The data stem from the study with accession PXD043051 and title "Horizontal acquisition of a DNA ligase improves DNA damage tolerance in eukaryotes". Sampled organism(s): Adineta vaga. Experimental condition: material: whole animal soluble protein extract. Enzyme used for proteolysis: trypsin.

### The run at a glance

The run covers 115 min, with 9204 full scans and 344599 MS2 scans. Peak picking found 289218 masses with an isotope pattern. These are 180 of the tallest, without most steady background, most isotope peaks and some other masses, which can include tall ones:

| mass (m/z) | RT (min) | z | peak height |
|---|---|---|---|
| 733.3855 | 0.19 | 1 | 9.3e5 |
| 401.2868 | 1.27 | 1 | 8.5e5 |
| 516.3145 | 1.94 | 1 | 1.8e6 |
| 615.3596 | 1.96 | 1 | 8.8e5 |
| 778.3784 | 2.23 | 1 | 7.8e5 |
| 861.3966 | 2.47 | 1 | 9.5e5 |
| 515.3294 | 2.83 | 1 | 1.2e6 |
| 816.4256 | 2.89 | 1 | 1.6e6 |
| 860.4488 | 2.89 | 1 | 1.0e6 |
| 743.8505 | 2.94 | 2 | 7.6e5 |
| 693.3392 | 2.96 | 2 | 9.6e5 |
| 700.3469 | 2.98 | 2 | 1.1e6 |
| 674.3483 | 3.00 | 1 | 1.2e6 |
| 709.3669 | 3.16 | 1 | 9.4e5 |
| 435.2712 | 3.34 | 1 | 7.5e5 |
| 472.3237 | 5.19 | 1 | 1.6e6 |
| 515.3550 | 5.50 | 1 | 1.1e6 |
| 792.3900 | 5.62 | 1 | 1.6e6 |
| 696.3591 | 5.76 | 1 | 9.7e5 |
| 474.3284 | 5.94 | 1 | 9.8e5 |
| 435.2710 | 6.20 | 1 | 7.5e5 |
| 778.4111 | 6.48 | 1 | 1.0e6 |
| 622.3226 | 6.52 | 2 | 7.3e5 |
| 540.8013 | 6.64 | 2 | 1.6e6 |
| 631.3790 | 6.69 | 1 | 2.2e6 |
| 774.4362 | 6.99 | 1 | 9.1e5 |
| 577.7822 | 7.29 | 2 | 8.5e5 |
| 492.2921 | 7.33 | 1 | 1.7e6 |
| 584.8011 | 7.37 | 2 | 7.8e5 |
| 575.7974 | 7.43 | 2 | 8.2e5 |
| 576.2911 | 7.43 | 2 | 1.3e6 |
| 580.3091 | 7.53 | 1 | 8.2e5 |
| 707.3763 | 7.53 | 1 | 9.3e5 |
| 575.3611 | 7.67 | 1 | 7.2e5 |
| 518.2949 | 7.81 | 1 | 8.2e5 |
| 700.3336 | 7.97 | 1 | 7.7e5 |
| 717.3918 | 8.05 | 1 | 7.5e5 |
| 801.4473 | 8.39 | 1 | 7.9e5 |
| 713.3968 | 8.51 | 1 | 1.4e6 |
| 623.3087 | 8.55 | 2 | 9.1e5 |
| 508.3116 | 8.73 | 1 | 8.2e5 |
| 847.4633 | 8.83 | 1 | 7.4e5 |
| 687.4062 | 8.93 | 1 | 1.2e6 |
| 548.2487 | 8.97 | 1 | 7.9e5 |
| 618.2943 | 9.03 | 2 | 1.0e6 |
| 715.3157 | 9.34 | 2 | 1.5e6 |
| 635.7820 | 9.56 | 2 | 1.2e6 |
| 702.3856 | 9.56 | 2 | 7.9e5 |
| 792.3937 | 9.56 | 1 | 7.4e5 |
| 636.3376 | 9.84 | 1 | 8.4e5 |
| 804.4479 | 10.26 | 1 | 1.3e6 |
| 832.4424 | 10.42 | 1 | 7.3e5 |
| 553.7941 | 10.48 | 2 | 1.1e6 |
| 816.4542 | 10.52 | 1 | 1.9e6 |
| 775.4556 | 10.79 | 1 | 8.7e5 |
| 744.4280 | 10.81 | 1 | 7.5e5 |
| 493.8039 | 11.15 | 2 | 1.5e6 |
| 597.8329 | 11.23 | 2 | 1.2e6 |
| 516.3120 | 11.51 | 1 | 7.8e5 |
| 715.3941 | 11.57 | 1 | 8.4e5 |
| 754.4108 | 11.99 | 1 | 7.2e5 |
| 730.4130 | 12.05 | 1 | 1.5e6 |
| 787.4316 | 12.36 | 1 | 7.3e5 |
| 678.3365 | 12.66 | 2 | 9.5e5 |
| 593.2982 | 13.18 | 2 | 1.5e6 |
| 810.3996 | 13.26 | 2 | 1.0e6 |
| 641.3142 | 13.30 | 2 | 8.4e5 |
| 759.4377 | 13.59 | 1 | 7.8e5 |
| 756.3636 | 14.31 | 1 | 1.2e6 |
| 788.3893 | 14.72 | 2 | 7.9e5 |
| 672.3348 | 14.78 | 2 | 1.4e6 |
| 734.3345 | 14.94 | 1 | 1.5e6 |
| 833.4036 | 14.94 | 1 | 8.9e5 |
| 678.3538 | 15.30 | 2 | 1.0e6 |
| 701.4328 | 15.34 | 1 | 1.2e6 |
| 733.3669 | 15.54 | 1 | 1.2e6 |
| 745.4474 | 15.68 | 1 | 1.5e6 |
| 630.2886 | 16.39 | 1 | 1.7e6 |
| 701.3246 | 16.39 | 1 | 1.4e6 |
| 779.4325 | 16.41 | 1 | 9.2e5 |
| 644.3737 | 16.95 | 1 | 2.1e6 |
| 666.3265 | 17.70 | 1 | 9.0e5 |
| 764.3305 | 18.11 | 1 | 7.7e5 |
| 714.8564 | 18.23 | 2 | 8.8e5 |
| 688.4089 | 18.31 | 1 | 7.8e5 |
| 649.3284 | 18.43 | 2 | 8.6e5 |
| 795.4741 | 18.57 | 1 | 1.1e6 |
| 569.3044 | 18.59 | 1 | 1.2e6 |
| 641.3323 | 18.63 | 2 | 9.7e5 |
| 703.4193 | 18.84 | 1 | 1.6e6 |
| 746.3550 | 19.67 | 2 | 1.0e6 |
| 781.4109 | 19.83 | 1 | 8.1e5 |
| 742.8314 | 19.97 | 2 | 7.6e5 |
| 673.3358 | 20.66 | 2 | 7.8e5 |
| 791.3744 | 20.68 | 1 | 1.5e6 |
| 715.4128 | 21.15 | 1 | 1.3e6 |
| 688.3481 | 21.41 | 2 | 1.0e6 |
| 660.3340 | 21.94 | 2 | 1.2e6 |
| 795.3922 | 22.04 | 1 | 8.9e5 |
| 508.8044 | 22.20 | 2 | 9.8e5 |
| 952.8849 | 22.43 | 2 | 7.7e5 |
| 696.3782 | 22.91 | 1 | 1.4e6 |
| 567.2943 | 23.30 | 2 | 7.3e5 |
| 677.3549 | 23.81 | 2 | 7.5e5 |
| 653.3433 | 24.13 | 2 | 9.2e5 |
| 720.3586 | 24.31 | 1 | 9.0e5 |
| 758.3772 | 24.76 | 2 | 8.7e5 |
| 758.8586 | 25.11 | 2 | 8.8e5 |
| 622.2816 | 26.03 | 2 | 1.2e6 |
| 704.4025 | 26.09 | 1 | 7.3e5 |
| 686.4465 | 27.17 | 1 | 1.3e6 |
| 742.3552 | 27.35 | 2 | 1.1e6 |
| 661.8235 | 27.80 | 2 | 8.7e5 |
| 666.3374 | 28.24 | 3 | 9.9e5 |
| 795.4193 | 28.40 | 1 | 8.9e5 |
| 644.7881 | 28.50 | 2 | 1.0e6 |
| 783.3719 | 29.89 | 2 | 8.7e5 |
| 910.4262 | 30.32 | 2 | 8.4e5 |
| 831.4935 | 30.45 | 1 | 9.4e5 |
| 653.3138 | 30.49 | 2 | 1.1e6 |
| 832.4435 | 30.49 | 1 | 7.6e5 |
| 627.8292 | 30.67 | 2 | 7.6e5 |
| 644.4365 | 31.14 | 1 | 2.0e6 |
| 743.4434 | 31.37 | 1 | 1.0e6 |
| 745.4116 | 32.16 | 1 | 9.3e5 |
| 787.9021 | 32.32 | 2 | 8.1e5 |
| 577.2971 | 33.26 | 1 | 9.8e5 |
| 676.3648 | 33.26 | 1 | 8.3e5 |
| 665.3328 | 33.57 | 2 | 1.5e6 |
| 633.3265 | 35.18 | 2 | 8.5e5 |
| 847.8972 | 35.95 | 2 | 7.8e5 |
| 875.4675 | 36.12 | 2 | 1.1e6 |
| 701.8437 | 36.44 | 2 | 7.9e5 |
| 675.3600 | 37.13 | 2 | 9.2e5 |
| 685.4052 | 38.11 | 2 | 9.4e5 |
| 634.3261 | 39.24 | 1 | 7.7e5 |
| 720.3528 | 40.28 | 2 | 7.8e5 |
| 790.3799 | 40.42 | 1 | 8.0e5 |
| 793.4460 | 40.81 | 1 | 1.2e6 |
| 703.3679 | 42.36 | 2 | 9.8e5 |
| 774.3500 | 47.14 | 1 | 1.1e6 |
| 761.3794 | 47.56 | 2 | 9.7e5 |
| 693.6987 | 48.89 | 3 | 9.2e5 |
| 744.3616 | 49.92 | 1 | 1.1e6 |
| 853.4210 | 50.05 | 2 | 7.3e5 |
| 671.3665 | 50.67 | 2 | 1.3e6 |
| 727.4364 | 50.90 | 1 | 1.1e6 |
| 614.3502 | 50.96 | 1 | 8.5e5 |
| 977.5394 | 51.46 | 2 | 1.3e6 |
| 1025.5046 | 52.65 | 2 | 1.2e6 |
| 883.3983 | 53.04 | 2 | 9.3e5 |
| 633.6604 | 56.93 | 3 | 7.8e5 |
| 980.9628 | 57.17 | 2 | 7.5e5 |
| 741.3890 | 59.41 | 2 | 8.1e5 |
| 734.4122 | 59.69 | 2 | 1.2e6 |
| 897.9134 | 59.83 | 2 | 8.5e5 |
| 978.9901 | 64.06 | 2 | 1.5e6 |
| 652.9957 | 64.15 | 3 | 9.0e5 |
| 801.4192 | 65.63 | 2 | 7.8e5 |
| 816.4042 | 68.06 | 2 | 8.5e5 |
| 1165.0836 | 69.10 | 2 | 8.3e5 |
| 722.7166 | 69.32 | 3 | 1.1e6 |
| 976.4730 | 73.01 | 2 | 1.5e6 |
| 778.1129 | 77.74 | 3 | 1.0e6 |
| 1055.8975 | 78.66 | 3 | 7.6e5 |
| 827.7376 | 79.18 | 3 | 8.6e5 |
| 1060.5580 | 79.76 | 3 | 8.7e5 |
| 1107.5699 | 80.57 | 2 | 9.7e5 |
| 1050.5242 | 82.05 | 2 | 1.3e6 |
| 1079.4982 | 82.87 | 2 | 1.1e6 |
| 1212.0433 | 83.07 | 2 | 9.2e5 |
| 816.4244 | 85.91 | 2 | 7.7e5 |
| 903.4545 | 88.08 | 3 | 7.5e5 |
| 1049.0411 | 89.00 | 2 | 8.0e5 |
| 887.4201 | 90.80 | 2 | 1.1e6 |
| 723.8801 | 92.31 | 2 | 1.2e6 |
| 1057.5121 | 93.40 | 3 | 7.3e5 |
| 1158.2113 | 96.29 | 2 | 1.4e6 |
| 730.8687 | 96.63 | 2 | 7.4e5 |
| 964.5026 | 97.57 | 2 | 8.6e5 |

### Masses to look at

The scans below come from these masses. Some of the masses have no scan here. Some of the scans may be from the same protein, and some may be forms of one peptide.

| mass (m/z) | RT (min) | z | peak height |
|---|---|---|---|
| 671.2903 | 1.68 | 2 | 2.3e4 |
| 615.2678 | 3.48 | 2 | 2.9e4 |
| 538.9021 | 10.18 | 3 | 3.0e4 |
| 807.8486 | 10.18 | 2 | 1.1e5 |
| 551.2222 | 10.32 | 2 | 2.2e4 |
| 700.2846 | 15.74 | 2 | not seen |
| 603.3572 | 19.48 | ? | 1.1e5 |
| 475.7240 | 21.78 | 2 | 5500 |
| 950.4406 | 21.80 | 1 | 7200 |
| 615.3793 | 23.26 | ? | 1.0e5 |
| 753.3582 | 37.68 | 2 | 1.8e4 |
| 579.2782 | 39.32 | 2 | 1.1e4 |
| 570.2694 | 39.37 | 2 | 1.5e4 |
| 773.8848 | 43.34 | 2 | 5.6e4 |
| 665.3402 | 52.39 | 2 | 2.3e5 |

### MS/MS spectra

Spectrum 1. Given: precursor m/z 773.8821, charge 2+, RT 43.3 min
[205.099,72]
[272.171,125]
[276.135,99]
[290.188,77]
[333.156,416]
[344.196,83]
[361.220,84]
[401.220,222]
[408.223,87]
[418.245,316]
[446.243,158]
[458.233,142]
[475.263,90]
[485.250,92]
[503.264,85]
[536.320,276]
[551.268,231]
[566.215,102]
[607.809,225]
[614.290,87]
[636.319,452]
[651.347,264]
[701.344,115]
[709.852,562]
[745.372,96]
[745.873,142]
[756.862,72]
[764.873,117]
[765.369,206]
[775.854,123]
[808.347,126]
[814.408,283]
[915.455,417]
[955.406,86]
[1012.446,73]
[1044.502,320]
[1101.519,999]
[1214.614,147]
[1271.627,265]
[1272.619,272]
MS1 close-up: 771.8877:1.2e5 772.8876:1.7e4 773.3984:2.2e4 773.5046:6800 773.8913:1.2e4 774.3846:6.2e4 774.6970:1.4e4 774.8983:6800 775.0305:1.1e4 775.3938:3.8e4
ID: GAFGLGETYDKNFK (prob. 0.99)
From: CHHC U11-48K-type domain-containing protein (OKA104_LOCUS10832, A0A818TFB7, Adineta steineri)
Ion assignments:
FG internal	205.099
b3	276.135
b4	333.156
y3	408.223
a5	418.245
b5	446.243
y7++	458.233
b6-H2O	485.250
b6	503.264
y4	536.320
y9++	551.268
y10++	607.809
b7-H2O	614.290
y11++	636.319
y5	651.347
y12-NH3++	701.344
y12++	709.852
y13++	745.372
y13++ isotope	745.873
p-H2O++	764.873
p-NH3++	765.369
y6	814.408
y7	915.455
y8	1044.502
y9	1101.519
y10	1214.614
y11	1271.627
y11 isotope	1272.619

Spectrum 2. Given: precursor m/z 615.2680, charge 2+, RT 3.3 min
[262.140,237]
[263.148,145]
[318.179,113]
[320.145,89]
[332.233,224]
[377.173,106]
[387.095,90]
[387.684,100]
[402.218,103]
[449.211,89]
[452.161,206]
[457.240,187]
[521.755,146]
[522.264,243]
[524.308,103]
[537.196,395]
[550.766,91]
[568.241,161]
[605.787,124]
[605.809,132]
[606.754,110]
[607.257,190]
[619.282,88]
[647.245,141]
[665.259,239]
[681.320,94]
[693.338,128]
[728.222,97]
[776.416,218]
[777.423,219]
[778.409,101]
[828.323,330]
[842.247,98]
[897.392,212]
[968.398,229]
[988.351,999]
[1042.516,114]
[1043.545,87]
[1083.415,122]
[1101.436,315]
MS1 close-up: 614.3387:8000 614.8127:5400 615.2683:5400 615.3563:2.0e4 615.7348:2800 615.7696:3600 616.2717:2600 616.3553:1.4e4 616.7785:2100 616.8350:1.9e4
ID: KIC(cam)YQC(cam)DDK (prob. 0.99)
From: CHHC U11-48K-type domain-containing protein (OKA104_LOCUS10832, A0A818TFB7, Adineta steineri)
Ion assignments:
y2	262.140
y3	377.173
b3	402.218
C(cam)YQ internal	452.161
y4	537.196
p-NH3++	606.754
y5-H2O	647.245
y5	665.259
b5	693.338
y6	828.323
b7	968.398
y7	988.351
b8	1083.415
y8	1101.436

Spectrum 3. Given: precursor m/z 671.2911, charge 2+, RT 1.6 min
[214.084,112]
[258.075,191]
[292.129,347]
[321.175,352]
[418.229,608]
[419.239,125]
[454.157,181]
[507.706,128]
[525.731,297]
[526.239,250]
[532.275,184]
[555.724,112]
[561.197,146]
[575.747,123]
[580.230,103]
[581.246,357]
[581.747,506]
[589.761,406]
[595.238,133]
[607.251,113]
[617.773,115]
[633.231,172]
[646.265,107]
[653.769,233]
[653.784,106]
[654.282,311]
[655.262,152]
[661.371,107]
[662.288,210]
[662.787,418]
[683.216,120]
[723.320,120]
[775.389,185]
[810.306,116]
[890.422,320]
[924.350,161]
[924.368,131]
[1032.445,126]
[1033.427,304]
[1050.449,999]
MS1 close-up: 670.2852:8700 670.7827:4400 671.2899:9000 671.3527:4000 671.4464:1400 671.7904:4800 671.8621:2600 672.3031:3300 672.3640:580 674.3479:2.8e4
ID: YQC(cam)DDKNPSSK (prob. 0.99)
From: CHHC U11-48K-type domain-containing protein (OKA104_LOCUS10832, A0A818TFB7, Adineta steineri)
Ion assignments:
b2	292.129
y3	321.175
y4	418.229
y9++	525.731
y5	532.275
y10-NH3++	581.246
y10-NH3++ isotope	581.747
y10++	589.761
p-H2O++	662.288
p-NH3++	662.787
y7	775.389
b6	810.306
y8	890.422
b7	924.350
y9-H2O	1032.445
y9-NH3	1033.427
y9	1050.449

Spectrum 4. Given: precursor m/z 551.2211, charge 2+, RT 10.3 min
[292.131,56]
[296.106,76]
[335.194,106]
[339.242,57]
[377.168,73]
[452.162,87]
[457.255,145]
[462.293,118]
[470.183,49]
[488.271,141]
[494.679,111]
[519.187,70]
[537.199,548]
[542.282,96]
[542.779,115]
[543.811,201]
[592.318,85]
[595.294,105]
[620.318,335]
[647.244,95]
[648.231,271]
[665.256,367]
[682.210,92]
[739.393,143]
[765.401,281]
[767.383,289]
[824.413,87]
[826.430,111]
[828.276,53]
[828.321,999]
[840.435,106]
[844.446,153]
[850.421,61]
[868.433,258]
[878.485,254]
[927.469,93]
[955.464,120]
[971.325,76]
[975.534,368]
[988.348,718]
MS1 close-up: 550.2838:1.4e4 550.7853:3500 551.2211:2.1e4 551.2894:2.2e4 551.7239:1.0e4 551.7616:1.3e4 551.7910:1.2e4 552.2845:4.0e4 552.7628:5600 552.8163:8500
Compared with scan 2, this peptide measures about 128.09 Da lighter. The peaks in common include that scan's y3, y4, y5, y6 and y7.
ID: IC(cam)YQC(cam)DDK (prob. 0.99)
From: CHHC U11-48K-type domain-containing protein (OKA104_LOCUS10832, A0A818TFB7, Adineta steineri)
Ion assignments:
YQ internal	292.131
y3	377.168
C(cam)YQ internal	452.162
y7++	494.679
y4-H2O	519.187
y4	537.199
y5-H2O	647.244
y5-NH3	648.231
y5	665.256
y6	828.321
y7-NH3	971.325
y7	988.348

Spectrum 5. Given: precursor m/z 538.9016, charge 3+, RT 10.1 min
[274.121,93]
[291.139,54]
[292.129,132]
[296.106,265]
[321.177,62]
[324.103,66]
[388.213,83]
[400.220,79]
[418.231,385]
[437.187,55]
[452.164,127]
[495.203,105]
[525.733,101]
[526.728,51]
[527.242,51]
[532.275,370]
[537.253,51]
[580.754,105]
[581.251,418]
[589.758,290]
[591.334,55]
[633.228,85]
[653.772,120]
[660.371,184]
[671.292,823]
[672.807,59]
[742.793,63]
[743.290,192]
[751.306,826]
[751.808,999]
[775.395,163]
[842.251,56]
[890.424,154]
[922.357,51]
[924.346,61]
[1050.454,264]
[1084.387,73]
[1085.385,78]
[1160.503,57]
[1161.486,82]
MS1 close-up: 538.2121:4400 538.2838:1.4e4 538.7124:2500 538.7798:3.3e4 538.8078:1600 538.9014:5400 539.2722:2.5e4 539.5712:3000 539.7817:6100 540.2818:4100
Compared with scan 3, the neutral mass is about 273.12 Da heavier. The peaks in common include scan 3's y3, y4, y5, y7, y8, y9, y9++ and y10++.
ID: IC(cam)YQC(cam)DDKNPSSK (prob. 0.99)
From: CHHC U11-48K-type domain-containing protein (OKA104_LOCUS10832, A0A818TFB7, Adineta steineri)
Ion assignments:
b2	274.121
YQ internal	292.129
C(cam)Y-CO internal	296.106
y3	321.177
C(cam)Y internal	324.103
y4-H2O	400.220
y4	418.231
b3	437.187
C(cam)YQ internal	452.164
y9++	525.733
y5	532.275
y10-H2O++	580.754
y10-NH3++	581.251
y10++	589.758
y6	660.371
y11++	671.292
y12-NH3++	742.793
y12++	751.306
y12++ isotope	751.808
y7	775.395
y8	890.424
y9	1050.454
y10-H2O	1160.503
y10-NH3	1161.486

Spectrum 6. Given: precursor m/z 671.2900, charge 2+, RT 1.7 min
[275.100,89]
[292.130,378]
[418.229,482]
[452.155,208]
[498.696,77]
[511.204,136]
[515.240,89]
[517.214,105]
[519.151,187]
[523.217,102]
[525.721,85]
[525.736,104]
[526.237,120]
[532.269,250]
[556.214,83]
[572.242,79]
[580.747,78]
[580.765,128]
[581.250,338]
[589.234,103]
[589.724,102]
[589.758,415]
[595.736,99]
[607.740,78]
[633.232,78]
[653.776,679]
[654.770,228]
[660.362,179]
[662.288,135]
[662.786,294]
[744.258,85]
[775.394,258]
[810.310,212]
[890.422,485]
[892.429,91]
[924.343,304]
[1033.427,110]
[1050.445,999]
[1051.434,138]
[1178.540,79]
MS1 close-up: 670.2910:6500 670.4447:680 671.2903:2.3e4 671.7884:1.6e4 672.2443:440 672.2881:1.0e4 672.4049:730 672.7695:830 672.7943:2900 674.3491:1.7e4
The same precursor as scan 3 and at about the same time. Shared peaks include scan 3's b7, y4, y5, y7, y8, y9, y9++ and y10++.
ID: YQC(cam)DDKNPSSK (prob. 0.99)
From: CHHC U11-48K-type domain-containing protein (OKA104_LOCUS10832, A0A818TFB7, Adineta steineri)
Ion assignments:
b2-NH3	275.100
b2	292.130
y4	418.229
b3	452.155
b8++	511.204
y5-NH3	515.240
y9-NH3++	517.214
QC(cam)DD internal	519.151
y9++	525.736
y9++ isotope	526.237
y5	532.269
y10-H2O++	580.747
y10-NH3++	581.250
b10-H2O++	589.234
b10-NH3++	589.724
y10++	589.758
y6	660.362
p-H2O++	662.288
p-NH3++	662.786
y7	775.394
b6	810.310
y8	890.422
b7	924.343
y9-NH3	1033.427
y9	1050.445

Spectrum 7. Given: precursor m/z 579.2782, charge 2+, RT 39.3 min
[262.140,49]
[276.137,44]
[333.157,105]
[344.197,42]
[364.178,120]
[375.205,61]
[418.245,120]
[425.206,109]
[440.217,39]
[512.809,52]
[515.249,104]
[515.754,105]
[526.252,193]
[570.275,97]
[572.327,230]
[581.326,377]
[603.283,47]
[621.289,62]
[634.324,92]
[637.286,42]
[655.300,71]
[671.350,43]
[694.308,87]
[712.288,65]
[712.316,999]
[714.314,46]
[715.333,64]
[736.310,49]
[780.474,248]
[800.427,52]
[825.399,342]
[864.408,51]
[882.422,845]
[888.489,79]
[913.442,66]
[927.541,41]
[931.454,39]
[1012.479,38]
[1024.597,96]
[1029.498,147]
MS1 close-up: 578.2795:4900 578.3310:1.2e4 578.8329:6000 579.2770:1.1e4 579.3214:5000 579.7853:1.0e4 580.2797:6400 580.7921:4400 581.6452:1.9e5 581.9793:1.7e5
Compared with scan 1, the neutral mass is about 389.21 Da lighter. Recurring here: scan 1's b3 and b4. Shifted by that mass: that scan's y5 to 262.140 (y2 here), y6 to 425.206 (y3 here), y7 to 526.252 (y4 here), y8 to 655.300 (y5 here), y9 to 712.316 (y6 here).
ID: GAFGLGETYDK (prob. 0.99)
From: CHHC U11-48K-type domain-containing protein (OKA104_LOCUS10832, A0A818TFB7, Adineta steineri)
Ion assignments:
y2	262.140
b3	276.137
b4	333.157
FGLG internal	375.205
y3	425.206
y9++	515.249
y9++ isotope	515.754
y4	526.252
p-H2O++	570.275
y5-H2O	637.286
y5	655.300
y6-H2O	694.308
y6	712.316
y7	825.399
y8-H2O	864.408
y8	882.422
y9	1029.498

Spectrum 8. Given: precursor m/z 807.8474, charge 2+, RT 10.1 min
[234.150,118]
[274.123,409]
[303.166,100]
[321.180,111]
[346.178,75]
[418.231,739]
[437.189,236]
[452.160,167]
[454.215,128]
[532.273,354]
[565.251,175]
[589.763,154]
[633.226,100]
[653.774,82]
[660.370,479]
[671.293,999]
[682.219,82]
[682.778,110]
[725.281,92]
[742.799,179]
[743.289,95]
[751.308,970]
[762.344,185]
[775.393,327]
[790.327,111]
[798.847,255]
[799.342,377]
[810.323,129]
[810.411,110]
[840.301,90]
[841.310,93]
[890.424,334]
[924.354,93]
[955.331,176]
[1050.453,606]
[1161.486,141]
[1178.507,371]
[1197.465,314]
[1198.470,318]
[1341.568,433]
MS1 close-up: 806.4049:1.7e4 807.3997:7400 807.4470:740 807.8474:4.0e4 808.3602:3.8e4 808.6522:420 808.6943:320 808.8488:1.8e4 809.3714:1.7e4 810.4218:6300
The same neutral mass as scan 5, in a different charge state and at about the same time. The peaks in common include scan 5's y5, y6, y7, y8, y9, y10++, y11++ and y12++.
ID: IC(cam)YQC(cam)DDKNPSSK (prob. 0.99)
From: CHHC U11-48K-type domain-containing protein (OKA104_LOCUS10832, A0A818TFB7, Adineta steineri)
Ion assignments:
b2	274.123
y3-H2O	303.166
y3	321.180
y4	418.231
b3	437.189
C(cam)YQ internal	452.160
y5	532.273
b4	565.251
y10++	589.763
y6	660.370
y11++	671.293
b11-NH3++	682.778
b5	725.281
y12-NH3++	742.799
y12++	751.308
y7	775.393
p-H2O++	798.847
p-NH3++	799.342
b6	840.301
b6 isotope	841.310
y8	890.424
b7	955.331
y9	1050.453
y10-NH3	1161.486
y10	1178.507
b9	1197.465
b9 isotope	1198.470
y11	1341.568

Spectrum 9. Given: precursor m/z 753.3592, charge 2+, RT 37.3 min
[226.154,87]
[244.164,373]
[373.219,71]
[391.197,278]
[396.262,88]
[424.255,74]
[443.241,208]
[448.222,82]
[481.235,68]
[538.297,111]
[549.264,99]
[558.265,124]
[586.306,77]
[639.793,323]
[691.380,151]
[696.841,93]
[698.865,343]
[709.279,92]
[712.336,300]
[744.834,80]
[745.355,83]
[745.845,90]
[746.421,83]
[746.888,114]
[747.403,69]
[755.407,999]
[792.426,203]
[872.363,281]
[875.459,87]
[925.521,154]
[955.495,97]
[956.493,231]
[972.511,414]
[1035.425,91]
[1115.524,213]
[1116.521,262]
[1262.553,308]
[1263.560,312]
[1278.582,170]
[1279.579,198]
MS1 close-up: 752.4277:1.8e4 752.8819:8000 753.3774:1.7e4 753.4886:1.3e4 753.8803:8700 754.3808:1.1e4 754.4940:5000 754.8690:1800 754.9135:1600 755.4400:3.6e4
ID: NLYC(cam)YTK(cam)FDPK (prob. 0.70); alternatively NLYC(cam)YTKFD(cam)PK (prob. 0.05); alternatively other (prob. 0.25)
The peaks do not settle the modification site.
From: a variant or close relative of CHHC U11-48K-type domain-containing protein (OKA104_LOCUS10832, A0A818TFB7, Adineta steineri), if the peptide is right
Ion assignments (best match):
y2-H2O	226.154
y2	244.164
b3	391.197
K(cam)FD internal	448.222
y8-H2O++	549.264
y8++	558.265
y9++	639.793
y5	691.380
y6	792.426
y7	955.495
y8	1115.524
y8 isotope	1116.521
b9	1262.553
b9 isotope	1263.560
y9	1278.582
y9 isotope	1279.579

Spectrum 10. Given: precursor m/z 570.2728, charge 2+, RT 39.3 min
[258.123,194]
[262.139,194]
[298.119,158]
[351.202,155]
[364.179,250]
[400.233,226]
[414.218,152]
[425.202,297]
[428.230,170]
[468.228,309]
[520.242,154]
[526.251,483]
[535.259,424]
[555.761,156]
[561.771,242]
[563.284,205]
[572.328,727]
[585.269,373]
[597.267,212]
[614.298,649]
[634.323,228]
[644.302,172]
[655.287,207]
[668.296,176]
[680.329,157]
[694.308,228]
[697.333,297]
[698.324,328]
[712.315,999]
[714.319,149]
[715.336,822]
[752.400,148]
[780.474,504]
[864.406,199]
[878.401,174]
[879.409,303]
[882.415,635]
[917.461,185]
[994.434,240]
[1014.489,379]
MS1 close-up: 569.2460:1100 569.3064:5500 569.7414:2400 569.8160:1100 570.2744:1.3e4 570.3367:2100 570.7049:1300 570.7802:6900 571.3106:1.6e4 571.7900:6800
ID: unknown

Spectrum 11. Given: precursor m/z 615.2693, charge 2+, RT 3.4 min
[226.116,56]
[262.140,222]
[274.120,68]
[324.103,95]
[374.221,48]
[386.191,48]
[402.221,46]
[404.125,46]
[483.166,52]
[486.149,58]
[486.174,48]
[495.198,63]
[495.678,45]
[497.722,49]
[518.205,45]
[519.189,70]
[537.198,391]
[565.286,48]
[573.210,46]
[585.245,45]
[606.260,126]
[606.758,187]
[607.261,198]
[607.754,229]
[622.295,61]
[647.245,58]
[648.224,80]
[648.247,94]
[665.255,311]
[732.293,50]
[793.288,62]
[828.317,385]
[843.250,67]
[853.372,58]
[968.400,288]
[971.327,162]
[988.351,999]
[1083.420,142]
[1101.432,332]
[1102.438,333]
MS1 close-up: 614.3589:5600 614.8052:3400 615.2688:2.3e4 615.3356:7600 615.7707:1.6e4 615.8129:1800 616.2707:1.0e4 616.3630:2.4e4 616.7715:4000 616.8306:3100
The same precursor as scan 2 and at about the same time. Shared peaks include that scan's b7, b8, y2, y4, y5, y6, y7 and y8.
ID: KIC(cam)YQC(cam)DDK (prob. 0.99)
From: CHHC U11-48K-type domain-containing protein (OKA104_LOCUS10832, A0A818TFB7, Adineta steineri)
Ion assignments:
y2	262.140
IC(cam) internal	274.120
C(cam)Y internal	324.103
a3	374.221
b3	402.221
QC(cam)D internal	404.125
y4-H2O	519.189
y4	537.198
b4	565.286
p-H2O++	606.260
p-NH3++	606.758
p-NH3++ isotope	607.261
y5-H2O	647.245
y5-NH3	648.224
y5	665.255
y6	828.317
b6	853.372
b7	968.400
y7-NH3	971.327
y7	988.351
b8	1083.420
y8	1101.432
y8 isotope	1102.438

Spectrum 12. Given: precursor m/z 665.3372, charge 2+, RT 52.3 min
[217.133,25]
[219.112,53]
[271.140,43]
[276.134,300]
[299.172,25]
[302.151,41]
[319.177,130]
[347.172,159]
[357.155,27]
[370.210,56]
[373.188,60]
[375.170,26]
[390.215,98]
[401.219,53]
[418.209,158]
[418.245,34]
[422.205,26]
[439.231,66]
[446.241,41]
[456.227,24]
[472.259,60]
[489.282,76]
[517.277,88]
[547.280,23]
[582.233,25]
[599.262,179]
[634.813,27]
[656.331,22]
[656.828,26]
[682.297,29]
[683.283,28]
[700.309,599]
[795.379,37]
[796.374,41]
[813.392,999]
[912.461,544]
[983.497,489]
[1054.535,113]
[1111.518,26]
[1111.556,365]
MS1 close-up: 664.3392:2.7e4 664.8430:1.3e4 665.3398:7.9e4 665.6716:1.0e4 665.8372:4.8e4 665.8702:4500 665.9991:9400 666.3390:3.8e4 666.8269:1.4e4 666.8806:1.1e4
ID: AFGAAVLTC(cam)YT(fo)K (prob. 0.85); alternatively other (prob. 0.15)
From: CHHC U11-48K-type domain-containing protein (OKA104_LOCUS10832, A0A818TFB7, Adineta steineri)
Ion assignments:
b2	219.112
b3	276.134
GAAV internal	299.172
a4	319.177
b4	347.172
LTC(cam) internal	375.170
a5	390.215
b5	418.209
y3	439.231
b6	517.277
y10-H2O++	547.280
y4-NH3	582.233
y4	599.262
p-H2O++	656.331
p-NH3++	656.828
y5-H2O	682.297
y5-NH3	683.283
y5	700.309
y6-H2O	795.379
y6-NH3	796.374
y6	813.392
y7	912.461
y8	983.497
y9	1054.535
y10	1111.556

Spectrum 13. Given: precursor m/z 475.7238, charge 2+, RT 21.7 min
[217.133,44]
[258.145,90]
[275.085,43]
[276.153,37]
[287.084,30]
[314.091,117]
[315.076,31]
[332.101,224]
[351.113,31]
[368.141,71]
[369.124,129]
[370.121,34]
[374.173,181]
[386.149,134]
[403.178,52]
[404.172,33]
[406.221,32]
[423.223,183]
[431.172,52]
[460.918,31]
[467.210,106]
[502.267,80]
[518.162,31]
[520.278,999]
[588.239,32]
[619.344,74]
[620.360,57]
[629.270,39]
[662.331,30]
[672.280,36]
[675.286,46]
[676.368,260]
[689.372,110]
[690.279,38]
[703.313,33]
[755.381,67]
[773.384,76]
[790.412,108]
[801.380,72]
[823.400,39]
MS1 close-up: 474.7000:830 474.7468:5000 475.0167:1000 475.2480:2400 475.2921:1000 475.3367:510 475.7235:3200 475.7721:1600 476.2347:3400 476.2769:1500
ID: C(cam)NGVPFEK (prob. 0.99)
From: CHHC U11-48K-type domain-containing protein (OKA104_LOCUS10832, A0A818TFB7, Adineta steineri)
Ion assignments:
y2-H2O	258.145
b2	275.085
y2	276.153
b3-H2O	314.091
b3-NH3	315.076
b3	332.101
PFE internal	374.173
a4	403.178
y3	423.223
b4	431.172
p-NH3++	467.210
y4-H2O	502.267
y4	520.278
y5	619.344
b6	675.286
y6	676.368
y7-NH3	773.384
y7	790.412

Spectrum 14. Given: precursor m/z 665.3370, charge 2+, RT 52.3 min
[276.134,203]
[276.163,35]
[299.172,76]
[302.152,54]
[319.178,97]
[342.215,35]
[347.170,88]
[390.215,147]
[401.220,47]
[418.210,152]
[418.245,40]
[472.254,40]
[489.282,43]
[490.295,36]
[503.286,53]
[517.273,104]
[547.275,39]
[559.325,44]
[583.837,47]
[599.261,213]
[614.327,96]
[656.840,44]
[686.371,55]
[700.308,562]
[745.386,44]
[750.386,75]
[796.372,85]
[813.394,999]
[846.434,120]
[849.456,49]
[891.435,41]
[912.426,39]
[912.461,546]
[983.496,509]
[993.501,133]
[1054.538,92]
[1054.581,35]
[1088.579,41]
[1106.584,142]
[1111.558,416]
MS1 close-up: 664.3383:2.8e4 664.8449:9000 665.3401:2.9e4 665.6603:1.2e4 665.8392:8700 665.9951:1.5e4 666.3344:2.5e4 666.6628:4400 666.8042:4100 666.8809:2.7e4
Same precursor as scan 12 and at about the same time. The peaks in common include that scan's b6, y4, y5, y6, y7, y8, y9 and y10.
ID: AFGAAVLTC(cam)YT(fo)K (prob. 0.85); alternatively other (prob. 0.15)
From: CHHC U11-48K-type domain-containing protein (OKA104_LOCUS10832, A0A818TFB7, Adineta steineri)
Ion assignments:
b3	276.134
y2	276.163
a4	319.178
b4	347.170
a5	390.215
b5	418.210
b6	517.273
y10-H2O++	547.275
y4	599.261
y5	700.308
y6-NH3	796.372
y6	813.394
b9	891.435
y7	912.461
y8	983.496
y9	1054.538
y10	1111.558

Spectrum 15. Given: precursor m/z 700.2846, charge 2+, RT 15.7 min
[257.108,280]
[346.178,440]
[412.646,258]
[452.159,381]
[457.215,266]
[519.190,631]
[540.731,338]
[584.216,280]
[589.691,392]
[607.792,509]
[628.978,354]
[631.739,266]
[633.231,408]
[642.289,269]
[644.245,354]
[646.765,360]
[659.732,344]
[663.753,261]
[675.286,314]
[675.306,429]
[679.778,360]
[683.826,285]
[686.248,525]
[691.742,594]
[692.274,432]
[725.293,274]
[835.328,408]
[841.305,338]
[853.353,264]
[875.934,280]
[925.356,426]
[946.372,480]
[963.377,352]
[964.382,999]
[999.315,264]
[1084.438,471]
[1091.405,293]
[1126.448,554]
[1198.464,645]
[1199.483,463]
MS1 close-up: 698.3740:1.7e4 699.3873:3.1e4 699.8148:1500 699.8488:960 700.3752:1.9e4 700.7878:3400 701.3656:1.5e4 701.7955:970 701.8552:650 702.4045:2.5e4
Against scan 8, this peptide measures about 215.13 Da lighter. Moved by the same mass: that scan's y8 to 675.286 (y6 here), y9 to 835.328 (y7 here), y10 to 963.377 (y8 here), y11 to 1126.448 (y9 here).
ID: IC(cam)YQC(cam)DDKNPS (prob. 0.90)
From: CHHC U11-48K-type domain-containing protein (OKA104_LOCUS10832, A0A818TFB7, Adineta steineri)
Ion assignments:
y6	675.286
y7	835.328
y8-NH3	946.372
y8	963.377
y9	1126.448

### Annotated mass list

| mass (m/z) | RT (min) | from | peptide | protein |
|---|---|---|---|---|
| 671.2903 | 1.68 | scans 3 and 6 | YQC(cam)DDKNPSSK | CHHC U11-48K-type domain-containing protein (A0A818TFB7) |
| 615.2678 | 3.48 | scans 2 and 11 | KIC(cam)YQC(cam)DDK | CHHC U11-48K-type domain-containing protein (A0A818TFB7) |
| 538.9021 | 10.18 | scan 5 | IC(cam)YQC(cam)DDKNPSSK | CHHC U11-48K-type domain-containing protein (A0A818TFB7) |
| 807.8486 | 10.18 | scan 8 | IC(cam)YQC(cam)DDKNPSSK | CHHC U11-48K-type domain-containing protein (A0A818TFB7) |
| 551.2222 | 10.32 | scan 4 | IC(cam)YQC(cam)DDK | CHHC U11-48K-type domain-containing protein (A0A818TFB7) |
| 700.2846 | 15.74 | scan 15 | IC(cam)YQC(cam)DDKNPS | CHHC U11-48K-type domain-containing protein (A0A818TFB7) |
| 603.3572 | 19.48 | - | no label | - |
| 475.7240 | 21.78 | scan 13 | C(cam)NGVPFEK | CHHC U11-48K-type domain-containing protein (A0A818TFB7) |
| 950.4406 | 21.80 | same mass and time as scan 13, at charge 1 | C(cam)NGVPFEK | CHHC U11-48K-type domain-containing protein (A0A818TFB7) |
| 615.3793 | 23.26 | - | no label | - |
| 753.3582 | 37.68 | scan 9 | NLYC(cam)YTK(cam)FDPK (uncertain) | a variant or close relative of CHHC U11-48K-type domain-containing protein (A0A818TFB7), if the peptide is right |
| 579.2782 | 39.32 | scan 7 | GAFGLGETYDK | CHHC U11-48K-type domain-containing protein (A0A818TFB7) |
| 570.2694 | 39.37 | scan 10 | no label | - |
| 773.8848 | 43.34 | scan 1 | GAFGLGETYDKNFK | CHHC U11-48K-type domain-containing protein (A0A818TFB7) |
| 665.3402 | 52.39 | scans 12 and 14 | AFGAAVLTC(cam)YT(fo)K | CHHC U11-48K-type domain-containing protein (A0A818TFB7) |

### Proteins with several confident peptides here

- Scans 1, 2, 3, 4, 5, 6, 7, 8, 11, 12, 13, 14 and 15: 9 peptides of CHHC U11-48K-type domain-containing protein (OKA104_LOCUS10832, A0A818TFB7, Adineta steineri). These scans cover residues 262-275, 286-293, 301-312 and 323-336 of its 459 residues. Scan 9 may belong here too.